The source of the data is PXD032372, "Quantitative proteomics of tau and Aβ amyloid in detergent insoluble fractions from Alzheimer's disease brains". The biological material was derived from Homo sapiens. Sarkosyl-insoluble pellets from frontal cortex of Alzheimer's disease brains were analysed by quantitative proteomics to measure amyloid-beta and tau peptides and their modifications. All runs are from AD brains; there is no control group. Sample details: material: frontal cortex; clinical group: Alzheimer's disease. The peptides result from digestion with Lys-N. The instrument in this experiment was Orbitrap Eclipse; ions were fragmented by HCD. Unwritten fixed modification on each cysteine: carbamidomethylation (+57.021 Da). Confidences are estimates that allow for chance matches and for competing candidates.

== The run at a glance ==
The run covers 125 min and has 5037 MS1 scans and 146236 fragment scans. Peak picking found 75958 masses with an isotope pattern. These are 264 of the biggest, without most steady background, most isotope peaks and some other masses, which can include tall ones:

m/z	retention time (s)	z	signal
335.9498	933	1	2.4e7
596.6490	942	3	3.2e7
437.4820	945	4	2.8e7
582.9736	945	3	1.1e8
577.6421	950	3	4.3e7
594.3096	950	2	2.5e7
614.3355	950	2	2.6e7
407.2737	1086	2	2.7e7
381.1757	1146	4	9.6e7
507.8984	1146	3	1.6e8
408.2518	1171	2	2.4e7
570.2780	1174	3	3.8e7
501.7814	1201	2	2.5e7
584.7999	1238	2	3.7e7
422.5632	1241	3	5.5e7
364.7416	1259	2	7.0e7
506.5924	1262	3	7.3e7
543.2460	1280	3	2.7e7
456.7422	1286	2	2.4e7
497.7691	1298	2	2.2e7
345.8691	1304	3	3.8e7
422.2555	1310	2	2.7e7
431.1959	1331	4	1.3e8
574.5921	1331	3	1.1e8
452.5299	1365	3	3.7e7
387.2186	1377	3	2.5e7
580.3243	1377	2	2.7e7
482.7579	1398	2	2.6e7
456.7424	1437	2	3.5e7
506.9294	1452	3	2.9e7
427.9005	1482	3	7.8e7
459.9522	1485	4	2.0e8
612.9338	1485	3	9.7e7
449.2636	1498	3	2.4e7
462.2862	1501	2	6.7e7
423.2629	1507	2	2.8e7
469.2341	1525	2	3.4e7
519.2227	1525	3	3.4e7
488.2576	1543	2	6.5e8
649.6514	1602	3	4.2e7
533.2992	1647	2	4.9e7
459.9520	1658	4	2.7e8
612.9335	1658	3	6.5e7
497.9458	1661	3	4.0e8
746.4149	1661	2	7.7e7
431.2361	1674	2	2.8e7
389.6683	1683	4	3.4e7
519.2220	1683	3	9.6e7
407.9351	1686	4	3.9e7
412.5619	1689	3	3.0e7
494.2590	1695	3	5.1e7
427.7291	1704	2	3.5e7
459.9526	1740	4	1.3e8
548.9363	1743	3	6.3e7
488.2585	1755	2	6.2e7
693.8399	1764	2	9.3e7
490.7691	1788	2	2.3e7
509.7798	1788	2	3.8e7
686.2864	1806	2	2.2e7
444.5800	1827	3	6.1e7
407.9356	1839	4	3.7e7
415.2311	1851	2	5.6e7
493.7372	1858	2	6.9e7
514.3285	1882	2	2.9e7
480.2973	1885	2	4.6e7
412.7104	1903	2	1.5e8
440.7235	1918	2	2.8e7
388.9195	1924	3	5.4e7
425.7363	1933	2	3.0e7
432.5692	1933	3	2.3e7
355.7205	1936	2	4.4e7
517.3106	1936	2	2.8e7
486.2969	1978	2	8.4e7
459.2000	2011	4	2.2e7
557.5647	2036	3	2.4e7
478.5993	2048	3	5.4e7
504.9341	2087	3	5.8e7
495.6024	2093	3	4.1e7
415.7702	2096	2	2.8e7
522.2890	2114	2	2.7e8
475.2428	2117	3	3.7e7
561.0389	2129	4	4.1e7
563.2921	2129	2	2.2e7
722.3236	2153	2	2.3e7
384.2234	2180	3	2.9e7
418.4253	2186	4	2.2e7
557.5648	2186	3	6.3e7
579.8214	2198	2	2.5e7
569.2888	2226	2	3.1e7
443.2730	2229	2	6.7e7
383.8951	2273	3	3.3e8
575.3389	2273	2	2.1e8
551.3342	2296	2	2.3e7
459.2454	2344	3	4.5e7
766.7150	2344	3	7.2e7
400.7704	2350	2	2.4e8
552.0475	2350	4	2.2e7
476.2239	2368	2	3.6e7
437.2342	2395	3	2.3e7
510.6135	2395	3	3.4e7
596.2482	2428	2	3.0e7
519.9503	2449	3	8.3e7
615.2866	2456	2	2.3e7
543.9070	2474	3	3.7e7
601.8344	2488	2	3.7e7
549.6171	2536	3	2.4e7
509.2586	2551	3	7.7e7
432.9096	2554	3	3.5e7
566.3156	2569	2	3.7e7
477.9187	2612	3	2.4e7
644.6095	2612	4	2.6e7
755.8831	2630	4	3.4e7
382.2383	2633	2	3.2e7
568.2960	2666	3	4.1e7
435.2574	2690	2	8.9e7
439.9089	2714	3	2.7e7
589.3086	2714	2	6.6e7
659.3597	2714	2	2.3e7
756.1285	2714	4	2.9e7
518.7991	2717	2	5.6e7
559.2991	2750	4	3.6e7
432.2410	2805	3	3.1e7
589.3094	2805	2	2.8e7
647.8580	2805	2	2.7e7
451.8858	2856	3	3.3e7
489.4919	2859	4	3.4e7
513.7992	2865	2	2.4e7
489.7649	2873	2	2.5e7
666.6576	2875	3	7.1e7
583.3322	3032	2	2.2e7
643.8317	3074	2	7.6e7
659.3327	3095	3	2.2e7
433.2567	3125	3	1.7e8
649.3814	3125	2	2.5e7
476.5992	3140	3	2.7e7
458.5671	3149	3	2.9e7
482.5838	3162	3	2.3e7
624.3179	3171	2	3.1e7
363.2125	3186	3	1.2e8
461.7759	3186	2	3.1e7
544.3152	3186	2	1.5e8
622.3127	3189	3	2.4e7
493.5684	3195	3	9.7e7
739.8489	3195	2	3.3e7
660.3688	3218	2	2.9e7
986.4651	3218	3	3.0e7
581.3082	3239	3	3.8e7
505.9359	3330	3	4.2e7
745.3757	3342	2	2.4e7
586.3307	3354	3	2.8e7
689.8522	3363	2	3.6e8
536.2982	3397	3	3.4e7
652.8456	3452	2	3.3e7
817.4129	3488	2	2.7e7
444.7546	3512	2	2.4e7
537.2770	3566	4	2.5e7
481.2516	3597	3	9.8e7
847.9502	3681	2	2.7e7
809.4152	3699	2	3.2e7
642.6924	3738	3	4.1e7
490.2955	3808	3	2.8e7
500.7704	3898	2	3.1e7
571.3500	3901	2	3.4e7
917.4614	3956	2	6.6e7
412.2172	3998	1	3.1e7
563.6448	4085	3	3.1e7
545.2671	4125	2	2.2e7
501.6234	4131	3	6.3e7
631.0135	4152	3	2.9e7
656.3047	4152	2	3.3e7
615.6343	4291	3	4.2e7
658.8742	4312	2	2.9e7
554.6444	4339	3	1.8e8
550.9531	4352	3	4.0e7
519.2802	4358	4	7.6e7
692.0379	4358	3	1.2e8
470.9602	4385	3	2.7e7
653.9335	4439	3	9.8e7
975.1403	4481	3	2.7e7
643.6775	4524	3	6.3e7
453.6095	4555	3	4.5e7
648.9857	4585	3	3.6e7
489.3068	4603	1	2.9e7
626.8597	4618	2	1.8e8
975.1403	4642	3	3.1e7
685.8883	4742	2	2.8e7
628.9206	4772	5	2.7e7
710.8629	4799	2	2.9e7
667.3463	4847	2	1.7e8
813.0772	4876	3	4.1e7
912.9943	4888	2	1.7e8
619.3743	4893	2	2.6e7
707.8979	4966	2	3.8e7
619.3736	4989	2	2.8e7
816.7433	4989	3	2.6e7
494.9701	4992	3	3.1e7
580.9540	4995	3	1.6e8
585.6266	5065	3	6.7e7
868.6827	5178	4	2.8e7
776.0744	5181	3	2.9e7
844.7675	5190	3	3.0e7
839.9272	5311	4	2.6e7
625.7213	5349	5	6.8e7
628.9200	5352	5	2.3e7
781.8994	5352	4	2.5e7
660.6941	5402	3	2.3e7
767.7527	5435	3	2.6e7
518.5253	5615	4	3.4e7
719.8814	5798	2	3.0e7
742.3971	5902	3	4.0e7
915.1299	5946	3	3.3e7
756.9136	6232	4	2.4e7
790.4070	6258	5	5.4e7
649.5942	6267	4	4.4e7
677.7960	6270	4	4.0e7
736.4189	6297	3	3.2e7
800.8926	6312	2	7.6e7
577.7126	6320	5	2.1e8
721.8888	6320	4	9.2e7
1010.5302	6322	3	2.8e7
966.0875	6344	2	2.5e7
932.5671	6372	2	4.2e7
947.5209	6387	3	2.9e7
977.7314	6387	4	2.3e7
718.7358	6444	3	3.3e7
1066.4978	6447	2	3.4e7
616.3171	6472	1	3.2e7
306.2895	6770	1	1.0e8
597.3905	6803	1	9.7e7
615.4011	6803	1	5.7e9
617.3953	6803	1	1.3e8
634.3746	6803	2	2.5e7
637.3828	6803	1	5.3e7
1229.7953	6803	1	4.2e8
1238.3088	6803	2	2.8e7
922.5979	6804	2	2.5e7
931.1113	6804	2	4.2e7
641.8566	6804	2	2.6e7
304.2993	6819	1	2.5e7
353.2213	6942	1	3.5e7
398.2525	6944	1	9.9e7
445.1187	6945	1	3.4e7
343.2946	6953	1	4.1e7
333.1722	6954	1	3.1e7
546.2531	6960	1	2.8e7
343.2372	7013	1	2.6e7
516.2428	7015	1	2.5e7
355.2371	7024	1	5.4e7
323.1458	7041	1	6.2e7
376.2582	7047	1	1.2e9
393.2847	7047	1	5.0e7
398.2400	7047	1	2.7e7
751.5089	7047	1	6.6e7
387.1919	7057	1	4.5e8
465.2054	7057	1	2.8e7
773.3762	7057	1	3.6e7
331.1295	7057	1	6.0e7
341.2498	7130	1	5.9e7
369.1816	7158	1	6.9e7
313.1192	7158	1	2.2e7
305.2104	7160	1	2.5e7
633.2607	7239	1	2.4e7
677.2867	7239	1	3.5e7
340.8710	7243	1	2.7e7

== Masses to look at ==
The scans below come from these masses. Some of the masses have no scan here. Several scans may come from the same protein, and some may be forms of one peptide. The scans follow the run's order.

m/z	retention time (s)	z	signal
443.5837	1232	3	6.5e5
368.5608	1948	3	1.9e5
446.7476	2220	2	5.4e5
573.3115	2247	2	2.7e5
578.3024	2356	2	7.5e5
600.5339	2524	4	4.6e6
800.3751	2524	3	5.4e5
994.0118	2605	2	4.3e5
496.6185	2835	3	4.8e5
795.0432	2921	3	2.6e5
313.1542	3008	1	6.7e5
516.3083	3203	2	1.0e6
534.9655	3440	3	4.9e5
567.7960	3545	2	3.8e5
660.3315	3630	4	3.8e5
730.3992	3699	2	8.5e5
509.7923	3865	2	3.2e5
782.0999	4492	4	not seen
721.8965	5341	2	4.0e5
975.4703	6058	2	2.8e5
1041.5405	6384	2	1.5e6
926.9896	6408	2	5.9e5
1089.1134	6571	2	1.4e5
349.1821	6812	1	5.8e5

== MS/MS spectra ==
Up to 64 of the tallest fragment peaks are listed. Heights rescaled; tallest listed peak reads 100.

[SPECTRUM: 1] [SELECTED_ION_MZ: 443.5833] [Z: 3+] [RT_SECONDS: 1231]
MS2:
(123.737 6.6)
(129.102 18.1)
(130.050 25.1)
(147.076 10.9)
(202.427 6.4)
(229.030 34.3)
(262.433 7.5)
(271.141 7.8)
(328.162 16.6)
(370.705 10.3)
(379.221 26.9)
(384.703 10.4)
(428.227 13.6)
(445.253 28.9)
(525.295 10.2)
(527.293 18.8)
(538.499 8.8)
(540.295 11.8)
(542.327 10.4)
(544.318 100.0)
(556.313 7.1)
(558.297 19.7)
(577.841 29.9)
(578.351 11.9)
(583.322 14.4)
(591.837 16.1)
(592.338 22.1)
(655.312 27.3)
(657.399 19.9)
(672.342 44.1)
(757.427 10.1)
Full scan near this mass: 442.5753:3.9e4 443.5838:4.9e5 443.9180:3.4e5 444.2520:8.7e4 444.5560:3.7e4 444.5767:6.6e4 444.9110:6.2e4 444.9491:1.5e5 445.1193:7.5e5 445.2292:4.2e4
Peptide call: KRASDNLVRAAQ
Confidence: 0.99
Other contenders: none
Ions assigned: 544.318 y5, 672.342 b6, 445.253 y4, 655.312 b6-NH3, 130.050 y1-NH3, 592.338 b11(2+)+i, 657.399 y6, 558.297 b5, 527.293 y5-NH3, 328.162 b6-NH3(2+), 591.837 b11(2+), 583.322 b11-NH3(2+), 428.227 y4-NH3, 540.295 b5-H2O, 147.076 y1, 384.703 b7-NH3(2+), 271.141 b5-NH3(2+), 556.313 b10(2+)

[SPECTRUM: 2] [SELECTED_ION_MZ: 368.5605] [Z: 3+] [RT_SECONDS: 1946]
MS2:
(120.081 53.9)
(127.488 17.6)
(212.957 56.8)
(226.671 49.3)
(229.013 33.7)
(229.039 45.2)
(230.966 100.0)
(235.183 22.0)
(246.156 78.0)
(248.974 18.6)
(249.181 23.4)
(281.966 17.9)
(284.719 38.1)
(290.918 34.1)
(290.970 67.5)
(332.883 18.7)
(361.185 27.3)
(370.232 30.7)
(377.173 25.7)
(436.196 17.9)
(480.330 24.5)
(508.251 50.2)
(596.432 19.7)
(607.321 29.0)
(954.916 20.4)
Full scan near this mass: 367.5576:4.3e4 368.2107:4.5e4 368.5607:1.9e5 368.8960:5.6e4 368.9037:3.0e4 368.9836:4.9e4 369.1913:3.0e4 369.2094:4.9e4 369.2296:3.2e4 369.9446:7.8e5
Peptide call: KRLVVFDAR
Confidence: 0.99
Other contenders: none
Ions assigned: 246.156 y2, 120.081 imm. F, 508.251 y4, 607.321 y5, 361.185 y3, 480.330 b4-NH3, 249.181 b4(2+), 596.432 b5

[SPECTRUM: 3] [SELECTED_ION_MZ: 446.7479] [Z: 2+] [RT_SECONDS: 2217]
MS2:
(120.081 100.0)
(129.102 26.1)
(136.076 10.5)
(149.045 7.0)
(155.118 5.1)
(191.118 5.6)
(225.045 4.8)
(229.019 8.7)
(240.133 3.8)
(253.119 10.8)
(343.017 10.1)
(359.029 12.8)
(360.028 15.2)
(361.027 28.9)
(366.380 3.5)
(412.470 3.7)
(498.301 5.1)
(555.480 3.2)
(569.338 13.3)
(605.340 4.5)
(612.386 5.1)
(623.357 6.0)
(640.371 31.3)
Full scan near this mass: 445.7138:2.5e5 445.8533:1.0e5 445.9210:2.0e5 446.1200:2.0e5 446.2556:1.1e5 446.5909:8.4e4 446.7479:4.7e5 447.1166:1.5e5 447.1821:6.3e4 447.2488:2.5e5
Peptide call: KQQLAAFS
Confidence: 0.90
Other contenders: none
Ions assigned: 120.081 imm. F, 640.371 b6, 569.338 b5, 253.119 y2, 623.357 b6-NH3, 498.301 b4, 612.386 a6, 240.133 b2-NH3

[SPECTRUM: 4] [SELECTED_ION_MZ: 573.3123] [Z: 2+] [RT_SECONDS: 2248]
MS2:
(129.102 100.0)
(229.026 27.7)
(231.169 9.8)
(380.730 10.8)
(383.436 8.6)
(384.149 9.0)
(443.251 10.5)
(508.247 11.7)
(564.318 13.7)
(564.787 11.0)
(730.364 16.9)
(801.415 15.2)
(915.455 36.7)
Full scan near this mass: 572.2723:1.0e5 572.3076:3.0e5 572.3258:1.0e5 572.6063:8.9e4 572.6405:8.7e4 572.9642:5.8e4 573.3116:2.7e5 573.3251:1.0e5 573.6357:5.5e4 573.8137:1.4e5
Peptide call: KEVANSTANLV
Confidence: 0.90
Other contenders: none
Ions assigned: 915.455 b9, 730.364 b7, 801.415 b8, 564.318 precursor-H2O(2+), 231.169 y2

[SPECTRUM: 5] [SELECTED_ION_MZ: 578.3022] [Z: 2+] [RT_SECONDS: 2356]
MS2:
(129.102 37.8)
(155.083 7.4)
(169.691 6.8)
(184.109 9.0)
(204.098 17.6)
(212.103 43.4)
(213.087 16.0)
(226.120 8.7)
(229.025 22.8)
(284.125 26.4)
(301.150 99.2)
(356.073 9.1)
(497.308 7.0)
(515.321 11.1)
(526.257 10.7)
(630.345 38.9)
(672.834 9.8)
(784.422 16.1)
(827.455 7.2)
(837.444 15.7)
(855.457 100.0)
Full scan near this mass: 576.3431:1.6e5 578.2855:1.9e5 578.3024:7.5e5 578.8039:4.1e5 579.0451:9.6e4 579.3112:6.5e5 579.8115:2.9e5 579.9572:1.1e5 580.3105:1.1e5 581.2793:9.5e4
Peptide call: KSLSVDPGAPNA
Confidence: 0.90
Other contenders: none
Ions assigned: 855.457 b9, 301.150 y3, 212.103 PN internal, 630.345 b6, 284.125 y3-NH3, 204.098 y2, 784.422 b8, 213.087 DP internal, 837.444 b9-H2O, 515.321 b5, 526.257 y6, 184.109 PN-CO internal, 226.120 PGA internal, 155.083 PG internal, 497.308 b5-H2O

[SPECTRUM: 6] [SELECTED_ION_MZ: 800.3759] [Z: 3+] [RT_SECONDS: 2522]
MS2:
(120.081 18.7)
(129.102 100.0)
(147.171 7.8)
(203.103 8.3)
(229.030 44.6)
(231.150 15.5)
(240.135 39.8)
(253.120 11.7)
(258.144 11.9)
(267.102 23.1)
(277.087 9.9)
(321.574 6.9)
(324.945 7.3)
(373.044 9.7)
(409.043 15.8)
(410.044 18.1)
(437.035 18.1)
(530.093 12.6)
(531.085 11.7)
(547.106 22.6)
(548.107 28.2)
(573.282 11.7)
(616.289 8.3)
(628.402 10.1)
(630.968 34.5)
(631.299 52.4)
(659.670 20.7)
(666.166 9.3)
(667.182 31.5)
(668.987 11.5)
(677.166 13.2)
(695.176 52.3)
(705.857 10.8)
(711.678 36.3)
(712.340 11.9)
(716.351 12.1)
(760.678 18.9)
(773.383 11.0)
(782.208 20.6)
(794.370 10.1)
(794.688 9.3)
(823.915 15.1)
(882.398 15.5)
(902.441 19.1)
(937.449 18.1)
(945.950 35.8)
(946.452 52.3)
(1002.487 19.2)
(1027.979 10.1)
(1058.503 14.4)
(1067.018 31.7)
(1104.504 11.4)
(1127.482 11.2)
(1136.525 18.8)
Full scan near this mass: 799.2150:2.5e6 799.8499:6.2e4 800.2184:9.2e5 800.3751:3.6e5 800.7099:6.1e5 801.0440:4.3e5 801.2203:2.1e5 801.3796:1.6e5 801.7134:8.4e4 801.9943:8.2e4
Peptide call: KSELDTIDSQHRVHEDIEM[Oxidation]T
Confidence: 0.90
Other contenders: none
Ions assigned: 946.452 b16(2+)+i, 945.950 b16(2+), 1067.018 b18(2+), 267.102 y2, 1002.487 b17(2+), 902.441 b8, 937.449 b16-NH3(2+), 823.915 b14(2+), 1058.503 b18-NH3(2+), 573.282 b5, 1127.482 y19-NH3(2+), 705.857 b12(2+), 1027.979 y17(2+), 794.370 precursor-H2O(3+), 794.688 precursor-NH3(3+), 203.103 y2-CH4SO

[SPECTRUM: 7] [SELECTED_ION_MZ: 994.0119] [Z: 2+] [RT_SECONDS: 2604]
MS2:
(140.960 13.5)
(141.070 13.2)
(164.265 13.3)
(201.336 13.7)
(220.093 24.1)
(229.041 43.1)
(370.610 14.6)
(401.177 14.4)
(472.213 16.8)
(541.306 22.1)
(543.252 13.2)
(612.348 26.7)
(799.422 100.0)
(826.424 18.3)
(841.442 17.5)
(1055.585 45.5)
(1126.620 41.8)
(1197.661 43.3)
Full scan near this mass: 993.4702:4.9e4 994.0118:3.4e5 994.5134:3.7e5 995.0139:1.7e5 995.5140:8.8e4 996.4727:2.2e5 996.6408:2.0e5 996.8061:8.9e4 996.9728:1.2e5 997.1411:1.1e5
Peptide call: KQAAAAATQTIAASQNAAVSN
Confidence: 0.90
Other contenders: none
Ions assigned: 799.422 b17(2+), 1055.585 b11, 1197.661 b13, 1126.620 b12, 612.348 b7, 220.093 y2, 541.306 b6, 826.424 b18-NH3(2+), 841.442 b9, 401.177 ASQN internal

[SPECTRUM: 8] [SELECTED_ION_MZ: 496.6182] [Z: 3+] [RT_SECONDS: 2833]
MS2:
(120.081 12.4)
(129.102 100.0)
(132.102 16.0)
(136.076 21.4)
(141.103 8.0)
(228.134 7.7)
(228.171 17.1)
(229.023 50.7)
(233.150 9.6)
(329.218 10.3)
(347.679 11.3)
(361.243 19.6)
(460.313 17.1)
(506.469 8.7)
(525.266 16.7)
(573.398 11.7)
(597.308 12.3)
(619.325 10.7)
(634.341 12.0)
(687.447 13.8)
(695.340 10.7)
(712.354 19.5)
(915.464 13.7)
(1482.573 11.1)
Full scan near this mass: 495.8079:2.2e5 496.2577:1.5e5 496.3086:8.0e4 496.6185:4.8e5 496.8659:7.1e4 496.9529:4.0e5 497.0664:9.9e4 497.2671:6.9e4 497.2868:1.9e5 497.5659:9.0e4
Peptide call: KEVANSTANLVKTI
Confidence: 0.90
Other contenders: none
Ions assigned: 361.243 y3, 712.354 b7-H2O, 460.313 y4, 525.266 b5-NH3, 132.102 y1, 687.447 y6, 915.464 b9, 573.398 y5, 329.218 a3, 233.150 y2

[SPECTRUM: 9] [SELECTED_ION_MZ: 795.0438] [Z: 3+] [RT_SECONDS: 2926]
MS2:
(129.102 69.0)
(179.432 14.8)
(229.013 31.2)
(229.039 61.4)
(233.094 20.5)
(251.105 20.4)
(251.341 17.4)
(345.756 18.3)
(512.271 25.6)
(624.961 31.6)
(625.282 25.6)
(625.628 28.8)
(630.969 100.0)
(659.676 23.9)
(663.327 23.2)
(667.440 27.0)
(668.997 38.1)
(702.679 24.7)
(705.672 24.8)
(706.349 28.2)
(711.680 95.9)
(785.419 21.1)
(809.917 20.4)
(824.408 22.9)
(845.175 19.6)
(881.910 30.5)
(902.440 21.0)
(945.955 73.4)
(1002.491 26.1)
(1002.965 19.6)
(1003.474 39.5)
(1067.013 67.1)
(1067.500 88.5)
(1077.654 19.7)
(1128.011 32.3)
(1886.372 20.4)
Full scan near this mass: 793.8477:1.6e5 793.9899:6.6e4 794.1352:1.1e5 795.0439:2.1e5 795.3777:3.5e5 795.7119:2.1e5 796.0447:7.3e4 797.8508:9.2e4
Against scan 6, the neutral mass is about 16.00 Da lighter. The peaks in common include scan 6's b8, b16(2+), b17(2+) and b18(2+). Shifted by that mass: that scan's y2 to 251.105.
Peptide call: KSELDTIDSQHRVHEDIEMT
Confidence: 0.90
Other contenders: none
Ions assigned: 945.955 b16(2+), 1067.013 b18(2+), 1128.011 y19(2+), 1002.491 b17(2+), 625.282 y10-NH3(2+), 902.440 b8, 233.094 y2-H2O, 251.105 y2

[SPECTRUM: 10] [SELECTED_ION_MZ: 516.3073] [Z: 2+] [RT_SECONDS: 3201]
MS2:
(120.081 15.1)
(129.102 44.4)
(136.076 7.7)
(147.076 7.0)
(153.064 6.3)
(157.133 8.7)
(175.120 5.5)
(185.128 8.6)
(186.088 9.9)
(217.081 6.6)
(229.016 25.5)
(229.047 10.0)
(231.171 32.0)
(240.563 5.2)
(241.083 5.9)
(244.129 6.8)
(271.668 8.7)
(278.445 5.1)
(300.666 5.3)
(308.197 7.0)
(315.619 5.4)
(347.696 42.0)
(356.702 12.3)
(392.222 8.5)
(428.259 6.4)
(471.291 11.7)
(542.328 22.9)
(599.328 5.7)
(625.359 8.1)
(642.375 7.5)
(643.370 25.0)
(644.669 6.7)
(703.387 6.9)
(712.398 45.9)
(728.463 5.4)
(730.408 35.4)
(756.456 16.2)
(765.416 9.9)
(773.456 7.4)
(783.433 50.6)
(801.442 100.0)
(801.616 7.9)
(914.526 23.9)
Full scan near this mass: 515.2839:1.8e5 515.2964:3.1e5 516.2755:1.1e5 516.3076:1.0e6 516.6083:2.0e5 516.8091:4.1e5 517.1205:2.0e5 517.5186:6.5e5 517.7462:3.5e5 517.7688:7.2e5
Peptide call: KSIAAATSALV
Confidence: 0.99
Other contenders: none
Ions assigned: 801.442 b9, 783.433 b9-H2O, 712.398 b8-H2O, 730.408 b8, 231.171 y2, 643.370 b7, 914.526 b10, 542.328 b6, 356.702 b8-H2O(2+), 471.291 b5, 271.668 b6(2+), 157.133 IA-CO internal, 185.128 IA internal, 392.222 b9-H2O(2+), 625.359 b7-H2O, 703.387 y8, 244.129 AAT internal

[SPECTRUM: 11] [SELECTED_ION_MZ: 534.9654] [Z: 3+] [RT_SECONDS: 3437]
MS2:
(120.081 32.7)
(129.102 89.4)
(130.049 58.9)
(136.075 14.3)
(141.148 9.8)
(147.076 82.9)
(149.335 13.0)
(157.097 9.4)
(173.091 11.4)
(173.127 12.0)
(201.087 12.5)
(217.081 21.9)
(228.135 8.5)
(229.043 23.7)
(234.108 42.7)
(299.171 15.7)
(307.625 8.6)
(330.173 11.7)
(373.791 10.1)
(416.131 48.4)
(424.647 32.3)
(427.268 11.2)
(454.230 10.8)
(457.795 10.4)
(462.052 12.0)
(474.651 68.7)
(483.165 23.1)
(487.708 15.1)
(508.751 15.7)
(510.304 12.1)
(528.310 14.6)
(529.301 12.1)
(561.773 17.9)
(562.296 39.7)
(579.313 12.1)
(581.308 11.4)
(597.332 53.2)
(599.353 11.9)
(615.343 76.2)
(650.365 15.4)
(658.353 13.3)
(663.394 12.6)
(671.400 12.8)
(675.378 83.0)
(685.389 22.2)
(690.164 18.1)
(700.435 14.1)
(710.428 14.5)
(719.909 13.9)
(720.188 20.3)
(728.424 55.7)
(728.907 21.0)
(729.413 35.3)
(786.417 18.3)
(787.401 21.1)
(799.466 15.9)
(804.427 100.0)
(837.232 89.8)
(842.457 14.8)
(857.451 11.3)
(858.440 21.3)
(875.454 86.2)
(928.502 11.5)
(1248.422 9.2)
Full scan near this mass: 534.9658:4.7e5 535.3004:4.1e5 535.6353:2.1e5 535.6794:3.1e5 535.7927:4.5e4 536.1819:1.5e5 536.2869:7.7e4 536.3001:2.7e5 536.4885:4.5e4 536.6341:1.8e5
Peptide call: KNLATSLAELRTASQ
Confidence: 0.99
Other contenders: none
Ions assigned: 804.427 y7, 875.454 y8, 675.378 y6, 147.076 y1, 615.343 b6, 130.049 y1-NH3, 728.424 b7, 597.332 b6-H2O, 234.108 y2, 562.296 y5, 729.413 b14(2+)+i, 685.389 b13(2+), 217.081 y2-NH3, 858.440 y8-NH3, 787.401 y7-NH3, 728.907 b14(2+), 786.417 y7-H2O, 799.466 b8, 299.171 b6-H2O(2+), 528.310 b5, 710.428 b7-H2O, 700.435 a7, 719.909 b14-H2O(2+), 658.353 y6-NH3, 201.087 AE internal, 510.304 b5-H2O, 599.353 b11(2+), 928.502 b9, 173.091 AT internal, 857.451 y8-H2O, 427.268 b4, 228.135 NL internal

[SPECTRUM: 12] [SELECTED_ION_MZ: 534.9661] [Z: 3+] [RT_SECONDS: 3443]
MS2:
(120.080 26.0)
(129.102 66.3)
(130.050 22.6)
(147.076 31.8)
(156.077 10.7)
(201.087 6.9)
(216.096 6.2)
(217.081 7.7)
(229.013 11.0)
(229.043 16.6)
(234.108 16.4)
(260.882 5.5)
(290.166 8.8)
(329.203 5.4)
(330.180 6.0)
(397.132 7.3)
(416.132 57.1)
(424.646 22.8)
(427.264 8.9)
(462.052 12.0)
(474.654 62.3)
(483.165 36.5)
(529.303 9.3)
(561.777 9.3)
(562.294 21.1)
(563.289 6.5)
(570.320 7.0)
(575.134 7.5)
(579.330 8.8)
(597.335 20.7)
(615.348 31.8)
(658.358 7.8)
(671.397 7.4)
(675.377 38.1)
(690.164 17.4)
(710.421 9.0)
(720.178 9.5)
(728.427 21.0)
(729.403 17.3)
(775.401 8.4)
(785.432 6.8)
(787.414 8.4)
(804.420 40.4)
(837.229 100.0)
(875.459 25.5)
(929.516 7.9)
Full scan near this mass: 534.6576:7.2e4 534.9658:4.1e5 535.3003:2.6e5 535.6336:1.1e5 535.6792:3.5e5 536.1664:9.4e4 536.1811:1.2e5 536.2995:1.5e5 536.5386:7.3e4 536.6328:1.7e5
Same precursor as scan 11 and at about the same time. The peaks in common include that scan's b6, b7, y1, y2, y5, y6, y7 and y8.
Peptide call: KNLATSLAELRTASQ
Confidence: 0.99
Other contenders: none
Ions assigned: 804.420 y7, 675.377 y6, 615.348 b6, 147.076 y1, 875.459 y8, 130.050 y1-NH3, 562.294 y5, 728.427 b7, 597.335 b6-H2O, 234.108 y2, 710.421 b7-H2O, 427.264 b4, 658.358 y6-NH3, 217.081 y2-NH3, 216.096 y2-H2O

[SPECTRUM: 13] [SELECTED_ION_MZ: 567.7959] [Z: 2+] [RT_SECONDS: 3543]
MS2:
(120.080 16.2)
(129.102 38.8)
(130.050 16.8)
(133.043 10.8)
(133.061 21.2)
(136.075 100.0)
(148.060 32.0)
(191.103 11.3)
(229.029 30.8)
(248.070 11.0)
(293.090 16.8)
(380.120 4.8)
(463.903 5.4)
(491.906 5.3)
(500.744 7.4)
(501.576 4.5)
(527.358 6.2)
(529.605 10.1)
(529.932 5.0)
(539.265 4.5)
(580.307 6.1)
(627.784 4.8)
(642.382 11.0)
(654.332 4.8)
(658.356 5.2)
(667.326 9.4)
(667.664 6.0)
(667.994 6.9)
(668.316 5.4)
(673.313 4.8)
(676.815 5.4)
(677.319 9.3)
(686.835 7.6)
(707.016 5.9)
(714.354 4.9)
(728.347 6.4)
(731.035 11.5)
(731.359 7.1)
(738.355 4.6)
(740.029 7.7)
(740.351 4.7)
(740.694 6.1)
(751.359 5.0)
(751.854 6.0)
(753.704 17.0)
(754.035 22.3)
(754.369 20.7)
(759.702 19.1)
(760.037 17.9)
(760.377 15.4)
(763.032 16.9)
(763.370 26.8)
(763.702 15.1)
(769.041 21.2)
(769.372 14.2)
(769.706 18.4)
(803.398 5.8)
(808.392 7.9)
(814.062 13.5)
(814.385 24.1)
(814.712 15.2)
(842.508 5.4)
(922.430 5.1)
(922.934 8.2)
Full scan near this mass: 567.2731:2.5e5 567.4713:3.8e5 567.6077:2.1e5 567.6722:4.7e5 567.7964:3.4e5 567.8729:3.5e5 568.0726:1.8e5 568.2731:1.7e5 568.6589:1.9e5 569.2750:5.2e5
Peptide call: KATILDLSCN
Confidence: 0.90
Other contenders: none
Ions assigned: 133.061 y1, 293.090 y2, 642.382 b6, 133.043 imm. C(cam), 527.358 b5, 842.508 b8, 380.120 y3

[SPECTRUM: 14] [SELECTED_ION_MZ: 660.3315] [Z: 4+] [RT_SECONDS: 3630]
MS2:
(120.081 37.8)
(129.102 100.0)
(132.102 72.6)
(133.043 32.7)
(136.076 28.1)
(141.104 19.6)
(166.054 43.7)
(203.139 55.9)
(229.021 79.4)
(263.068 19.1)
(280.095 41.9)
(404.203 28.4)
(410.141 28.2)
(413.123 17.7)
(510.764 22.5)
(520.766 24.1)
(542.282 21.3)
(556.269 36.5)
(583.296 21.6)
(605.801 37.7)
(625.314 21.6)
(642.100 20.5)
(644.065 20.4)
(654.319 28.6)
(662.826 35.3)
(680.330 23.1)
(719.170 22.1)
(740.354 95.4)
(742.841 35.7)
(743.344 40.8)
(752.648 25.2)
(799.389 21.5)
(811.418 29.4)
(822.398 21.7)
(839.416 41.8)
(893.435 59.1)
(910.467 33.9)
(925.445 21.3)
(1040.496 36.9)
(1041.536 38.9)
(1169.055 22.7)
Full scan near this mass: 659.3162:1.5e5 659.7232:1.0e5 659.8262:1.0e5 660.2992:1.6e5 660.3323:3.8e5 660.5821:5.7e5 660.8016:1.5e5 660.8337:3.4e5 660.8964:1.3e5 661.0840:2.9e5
Peptide call: KAVSHSLNNCVNCLPGQKDVDVAL
Confidence: 0.90
Other contenders: none
Ions assigned: 132.102 y1, 203.139 y2, 743.344 b13(2+)+i, 605.801 b11(2+), 556.269 b10(2+), 742.841 b13(2+), 662.826 b12(2+), 133.043 imm. C(cam), 404.203 b11(3+), 1169.055 b21(2+), 799.389 b14(2+), 141.104 b3-H2O(2+)

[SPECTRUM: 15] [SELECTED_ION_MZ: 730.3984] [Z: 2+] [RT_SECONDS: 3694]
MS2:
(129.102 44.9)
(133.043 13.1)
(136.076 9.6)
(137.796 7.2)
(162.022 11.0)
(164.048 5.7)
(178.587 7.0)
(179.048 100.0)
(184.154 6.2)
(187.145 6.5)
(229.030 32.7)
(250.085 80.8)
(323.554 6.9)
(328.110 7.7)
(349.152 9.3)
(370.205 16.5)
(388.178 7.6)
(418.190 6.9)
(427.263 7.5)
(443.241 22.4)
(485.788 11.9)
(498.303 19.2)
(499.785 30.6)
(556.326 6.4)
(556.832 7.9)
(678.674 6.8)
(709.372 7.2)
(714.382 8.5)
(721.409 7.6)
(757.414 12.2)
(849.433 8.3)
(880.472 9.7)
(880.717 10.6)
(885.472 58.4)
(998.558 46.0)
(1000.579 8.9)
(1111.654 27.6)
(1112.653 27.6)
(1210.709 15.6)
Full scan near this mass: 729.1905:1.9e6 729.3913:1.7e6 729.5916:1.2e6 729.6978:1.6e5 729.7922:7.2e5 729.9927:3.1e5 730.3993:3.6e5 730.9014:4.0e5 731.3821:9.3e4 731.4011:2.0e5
Peptide call: KQVAASTAQLLVAC
Confidence: 0.99
Other contenders: none
Ions assigned: 179.048 y1, 250.085 y2, 885.472 b9, 998.558 b10, 499.785 b10(2+), 1111.654 b11, 1112.653 b11+i, 443.241 b9(2+), 498.303 b5, 370.205 b8-H2O(2+), 1210.709 b12, 133.043 imm. C(cam), 757.414 b8, 349.152 y3, 556.832 b11(2+)+i, 388.178 STAQ internal, 427.263 b4, 556.326 b11(2+)

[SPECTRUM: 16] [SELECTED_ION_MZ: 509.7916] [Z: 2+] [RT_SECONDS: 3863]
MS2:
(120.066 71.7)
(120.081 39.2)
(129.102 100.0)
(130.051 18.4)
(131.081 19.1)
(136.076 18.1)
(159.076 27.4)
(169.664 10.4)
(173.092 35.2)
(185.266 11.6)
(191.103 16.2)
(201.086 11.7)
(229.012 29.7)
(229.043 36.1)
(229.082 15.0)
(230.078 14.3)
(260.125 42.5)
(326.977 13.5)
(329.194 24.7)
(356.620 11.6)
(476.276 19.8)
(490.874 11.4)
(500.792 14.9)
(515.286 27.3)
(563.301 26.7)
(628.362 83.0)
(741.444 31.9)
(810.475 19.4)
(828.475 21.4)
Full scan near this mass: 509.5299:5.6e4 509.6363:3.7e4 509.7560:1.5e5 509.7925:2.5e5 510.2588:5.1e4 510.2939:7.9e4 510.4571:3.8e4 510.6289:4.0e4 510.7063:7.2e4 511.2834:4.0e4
Peptide call: KALSDLISAT
Confidence: 0.99
Other contenders: none
Ions assigned: 628.362 b6, 120.066 y1, 260.125 y3-H2O, 173.092 y2-H2O, 741.444 b7, 159.076 SA internal, 515.286 b5, 828.475 b8, 810.475 b8-H2O, 131.081 SA-CO internal, 191.103 y2, 500.792 precursor-H2O(2+)

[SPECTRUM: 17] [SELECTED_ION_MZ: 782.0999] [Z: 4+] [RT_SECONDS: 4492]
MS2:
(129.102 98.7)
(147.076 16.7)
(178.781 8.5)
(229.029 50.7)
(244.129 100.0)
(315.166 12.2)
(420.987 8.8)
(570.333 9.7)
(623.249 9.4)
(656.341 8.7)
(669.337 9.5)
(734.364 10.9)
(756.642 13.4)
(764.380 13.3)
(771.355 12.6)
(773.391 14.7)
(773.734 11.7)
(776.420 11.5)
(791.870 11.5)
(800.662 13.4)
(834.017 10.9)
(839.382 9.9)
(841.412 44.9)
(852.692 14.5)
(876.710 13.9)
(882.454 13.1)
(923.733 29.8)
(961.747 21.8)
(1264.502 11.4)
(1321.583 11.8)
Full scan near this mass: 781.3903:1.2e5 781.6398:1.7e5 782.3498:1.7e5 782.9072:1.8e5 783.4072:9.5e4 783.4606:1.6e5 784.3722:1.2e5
Peptide call: no peptide assigned

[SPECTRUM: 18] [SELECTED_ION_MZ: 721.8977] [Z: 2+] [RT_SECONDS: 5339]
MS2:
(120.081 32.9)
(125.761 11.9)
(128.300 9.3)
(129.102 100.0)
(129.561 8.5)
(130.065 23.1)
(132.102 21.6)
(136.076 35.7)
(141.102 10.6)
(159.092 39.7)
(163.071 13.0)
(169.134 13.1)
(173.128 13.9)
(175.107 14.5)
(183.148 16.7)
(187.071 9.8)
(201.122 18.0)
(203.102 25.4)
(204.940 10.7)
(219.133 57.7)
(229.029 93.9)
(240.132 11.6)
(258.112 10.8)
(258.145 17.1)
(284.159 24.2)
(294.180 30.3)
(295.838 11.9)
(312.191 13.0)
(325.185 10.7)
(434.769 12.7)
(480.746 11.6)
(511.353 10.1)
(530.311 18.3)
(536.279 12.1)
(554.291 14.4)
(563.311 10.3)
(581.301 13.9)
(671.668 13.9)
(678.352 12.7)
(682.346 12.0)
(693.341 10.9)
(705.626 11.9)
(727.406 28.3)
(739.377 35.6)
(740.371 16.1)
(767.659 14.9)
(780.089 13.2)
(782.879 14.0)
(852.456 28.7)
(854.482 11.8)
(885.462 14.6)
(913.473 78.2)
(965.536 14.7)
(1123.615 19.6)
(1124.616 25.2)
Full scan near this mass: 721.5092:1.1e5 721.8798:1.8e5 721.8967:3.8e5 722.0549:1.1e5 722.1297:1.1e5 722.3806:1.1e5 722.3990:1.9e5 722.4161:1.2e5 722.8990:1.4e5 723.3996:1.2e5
Peptide call: KEVLQEWPLTTV
Confidence: 0.90
Other contenders: none
Ions assigned: 913.473 b7, 219.133 y2, 159.092 imm. W, 294.180 PLT-H2O internal, 727.406 b6, 1124.616 b9+i, 1123.615 b9, 530.311 y5, 201.122 y2-H2O, 258.145 b2, 312.191 PLT internal, 240.132 b2-H2O

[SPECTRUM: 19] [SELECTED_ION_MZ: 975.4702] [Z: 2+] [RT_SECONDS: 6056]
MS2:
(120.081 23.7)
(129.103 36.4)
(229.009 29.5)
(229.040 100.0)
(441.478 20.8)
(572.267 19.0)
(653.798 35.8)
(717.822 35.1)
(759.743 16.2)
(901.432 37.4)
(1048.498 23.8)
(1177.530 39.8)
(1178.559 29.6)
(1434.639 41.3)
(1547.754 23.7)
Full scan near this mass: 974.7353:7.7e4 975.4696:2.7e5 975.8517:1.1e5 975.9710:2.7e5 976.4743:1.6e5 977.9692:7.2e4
Peptide call: KQADETLDFEEQILEAA
Confidence: 0.90
Other contenders: none
Ions assigned: 1434.639 b12, 1177.530 b10, 901.432 b8, 653.798 b11(2+), 717.822 b12(2+), 1048.498 b9, 120.081 imm. F, 572.267 b5

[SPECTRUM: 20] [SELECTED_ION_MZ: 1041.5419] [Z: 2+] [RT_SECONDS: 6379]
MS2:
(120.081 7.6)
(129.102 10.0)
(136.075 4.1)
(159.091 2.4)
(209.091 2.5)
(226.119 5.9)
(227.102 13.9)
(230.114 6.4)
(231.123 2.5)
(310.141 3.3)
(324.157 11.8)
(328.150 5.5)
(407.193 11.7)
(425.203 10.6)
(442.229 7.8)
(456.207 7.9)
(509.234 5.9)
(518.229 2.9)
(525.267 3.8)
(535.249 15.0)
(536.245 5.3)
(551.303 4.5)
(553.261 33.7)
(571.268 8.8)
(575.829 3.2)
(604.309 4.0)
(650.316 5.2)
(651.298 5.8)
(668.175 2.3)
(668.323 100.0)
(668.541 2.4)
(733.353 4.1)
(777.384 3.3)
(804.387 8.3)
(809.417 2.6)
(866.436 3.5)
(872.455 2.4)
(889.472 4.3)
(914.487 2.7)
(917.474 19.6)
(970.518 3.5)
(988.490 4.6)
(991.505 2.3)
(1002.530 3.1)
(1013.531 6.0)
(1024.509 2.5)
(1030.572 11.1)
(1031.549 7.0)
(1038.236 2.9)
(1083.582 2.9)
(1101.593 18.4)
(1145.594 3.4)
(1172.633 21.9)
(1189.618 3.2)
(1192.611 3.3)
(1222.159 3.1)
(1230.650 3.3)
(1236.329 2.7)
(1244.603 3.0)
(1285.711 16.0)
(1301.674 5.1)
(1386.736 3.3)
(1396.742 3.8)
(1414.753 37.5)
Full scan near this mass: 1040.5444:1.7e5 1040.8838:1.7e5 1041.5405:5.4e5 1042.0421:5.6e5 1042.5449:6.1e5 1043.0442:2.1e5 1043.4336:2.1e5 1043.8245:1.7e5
Peptide call: KNVFDEAILAALEPPETQP
Confidence: 0.99
Other contenders: none
Ions assigned: 668.323 y6, 1414.753 b13, 553.261 y5-H2O, 1172.633 b11, 917.474 b8, 1101.593 b10, 1285.711 b12, 227.102 y2-NH3, 324.157 EPP internal, 1030.572 b9, 425.203 PPET internal, 571.268 y5, 804.387 b7, 456.207 y4-H2O, 120.081 imm. F, 230.114 TQ internal, 1013.531 b9-NH3, 226.119 b2-NH3, 651.298 y6-NH3, 328.150 y3-NH3, 650.316 y6-H2O, 551.303 b10(2+), 889.472 a8, 733.353 b6, 604.309 b5, 1396.742 b13-H2O, 1083.582 b10-H2O

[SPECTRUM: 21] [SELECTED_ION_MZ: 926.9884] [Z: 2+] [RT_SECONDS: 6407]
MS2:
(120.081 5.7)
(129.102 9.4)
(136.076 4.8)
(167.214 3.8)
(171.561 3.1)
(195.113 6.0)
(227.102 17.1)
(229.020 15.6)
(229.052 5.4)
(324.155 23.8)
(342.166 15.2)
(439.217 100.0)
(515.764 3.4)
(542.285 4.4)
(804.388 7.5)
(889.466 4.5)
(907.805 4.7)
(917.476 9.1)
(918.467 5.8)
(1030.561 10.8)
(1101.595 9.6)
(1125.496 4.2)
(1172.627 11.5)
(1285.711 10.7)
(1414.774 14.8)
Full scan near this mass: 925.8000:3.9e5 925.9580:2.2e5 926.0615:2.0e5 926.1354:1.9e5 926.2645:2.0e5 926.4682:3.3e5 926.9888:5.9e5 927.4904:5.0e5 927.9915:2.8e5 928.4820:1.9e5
Peptide call: KNVFDEAILAALEPPEP
Confidence: 0.99
Other contenders: none
Ions assigned: 439.217 y4, 324.155 y3-H2O, 227.102 y2-H2O, 342.166 y3, 1414.774 b13, 1172.627 b11, 1030.561 b9, 1285.711 b12, 1101.595 b10, 917.476 b8, 804.388 b7, 195.113 PP internal, 918.467 precursor-NH3(2+), 120.081 imm. F

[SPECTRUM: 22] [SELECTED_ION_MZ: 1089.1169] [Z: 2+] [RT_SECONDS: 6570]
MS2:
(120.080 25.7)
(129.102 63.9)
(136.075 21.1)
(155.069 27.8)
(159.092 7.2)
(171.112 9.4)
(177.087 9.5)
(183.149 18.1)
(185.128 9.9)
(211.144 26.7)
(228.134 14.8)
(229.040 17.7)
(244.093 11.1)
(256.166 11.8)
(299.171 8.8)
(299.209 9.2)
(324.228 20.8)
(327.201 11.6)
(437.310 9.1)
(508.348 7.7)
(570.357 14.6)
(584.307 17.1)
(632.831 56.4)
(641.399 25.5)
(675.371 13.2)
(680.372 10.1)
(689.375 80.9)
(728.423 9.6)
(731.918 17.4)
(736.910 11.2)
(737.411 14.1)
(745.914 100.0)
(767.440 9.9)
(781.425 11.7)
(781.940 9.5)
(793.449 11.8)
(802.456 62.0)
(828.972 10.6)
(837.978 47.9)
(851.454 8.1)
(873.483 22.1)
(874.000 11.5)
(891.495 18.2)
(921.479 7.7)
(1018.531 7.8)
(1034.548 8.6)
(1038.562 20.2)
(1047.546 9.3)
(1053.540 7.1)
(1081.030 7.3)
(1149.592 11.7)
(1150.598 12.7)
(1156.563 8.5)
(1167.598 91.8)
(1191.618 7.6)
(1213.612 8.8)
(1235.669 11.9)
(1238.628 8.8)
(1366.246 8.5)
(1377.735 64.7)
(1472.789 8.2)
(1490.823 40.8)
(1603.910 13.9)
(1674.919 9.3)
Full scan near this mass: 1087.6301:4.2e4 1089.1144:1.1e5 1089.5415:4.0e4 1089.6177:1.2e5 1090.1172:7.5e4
Peptide call: KVTQLASYFEPLILAAVGVAS
Confidence: 0.99
Other contenders: none
Ions assigned: 745.914 b13(2+), 1167.598 b10, 689.375 b12(2+), 1377.735 b12, 802.456 b14(2+), 632.831 b11(2+), 837.978 b15(2+), 1490.823 b13, 211.144 b2-NH3, 120.080 imm. F, 641.399 b6, 873.483 b16(2+), 136.075 imm. Y, 324.228 PLI internal, 1038.562 b9, 891.495 b8, 584.307 b10(2+), 228.134 AVG internal, 570.357 b5, 737.411 b13-NH3(2+), 1603.910 b14, 1150.598 b10-H2O+i, 256.166 LAA internal, 793.449 b14-H2O(2+), 1149.592 b10-H2O, 327.201 AVGV internal, 736.910 b13-H2O(2+), 828.972 b15-H2O(2+), 680.372 b12-H2O(2+), 185.128 LA internal, 728.423 b7, 177.087 y2, 171.112 AV internal, 1674.919 b15, 437.310 PLIL internal, 299.171 AAVG internal, 1472.789 b13-H2O, 508.348 PLILA internal

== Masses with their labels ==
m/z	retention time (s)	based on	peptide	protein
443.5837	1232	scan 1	KRASDNLVRAAQ	TLN2
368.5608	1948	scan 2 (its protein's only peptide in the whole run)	KRLVVFDAR	POLR2K (rests on one peptide)
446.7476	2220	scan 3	KQQLAAFS	TLN2
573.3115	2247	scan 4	KEVANSTANLV	TLN2 (or a close relative)
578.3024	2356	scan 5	KSLSVDPGAPNA	TLN2
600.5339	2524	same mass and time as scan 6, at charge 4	KSELDTIDSQHRVHEDIEM[Oxidation]T	SLC1A2
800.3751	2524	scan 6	KSELDTIDSQHRVHEDIEM[Oxidation]T	SLC1A2
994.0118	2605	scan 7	KQAAAAATQTIAASQNAAVSN	TLN2
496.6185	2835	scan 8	KEVANSTANLVKTI	TLN2 (or a close relative)
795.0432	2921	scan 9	KSELDTIDSQHRVHEDIEMT	SLC1A2
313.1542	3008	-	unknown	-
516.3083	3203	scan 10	KSIAAATSALV	TLN2 (or a close relative)
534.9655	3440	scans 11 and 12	KNLATSLAELRTASQ	TLN2
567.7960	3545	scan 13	KATILDLSCN	LRRC59
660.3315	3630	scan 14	KAVSHSLNNCVNCLPGQKDVDVAL	TLN2
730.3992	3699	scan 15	KQVAASTAQLLVAC	TLN2 (or a close relative)
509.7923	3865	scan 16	KALSDLISAT	TLN2
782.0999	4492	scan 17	unknown	-
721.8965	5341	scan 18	KEVLQEWPLTTV	TLN2
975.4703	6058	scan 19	KQADETLDFEEQILEAA	TLN2
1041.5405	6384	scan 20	KNVFDEAILAALEPPETQP	a variant or close relative of CDC42
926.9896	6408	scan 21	KNVFDEAILAALEPPEP	CDC42
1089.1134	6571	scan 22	KVTQLASYFEPLILAAVGVAS	TLN2
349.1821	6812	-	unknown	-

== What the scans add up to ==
- Scans 1, 3, 4, 5, 7, 8, 10, 11, 12, 14, 15, 16, 18, 19 and 22: 14 peptides of Talin-2 (TLN2, Q9Y4G6). These scans cover residues 348-359, 925-945, 1027-1041, 1192-1215, 1322-1333, 1532-1545, 1732-1752, 2090-2099, 2267-2274, 2334-2361, 2430-2443 and 2465-2476 of its 2542 residues. 4 of the peptides could also come from a close relative.
- Scans 20 and 21: 2 peptides of Cell division control protein 42 homolog (CDC42, P60953) or of its close relatives.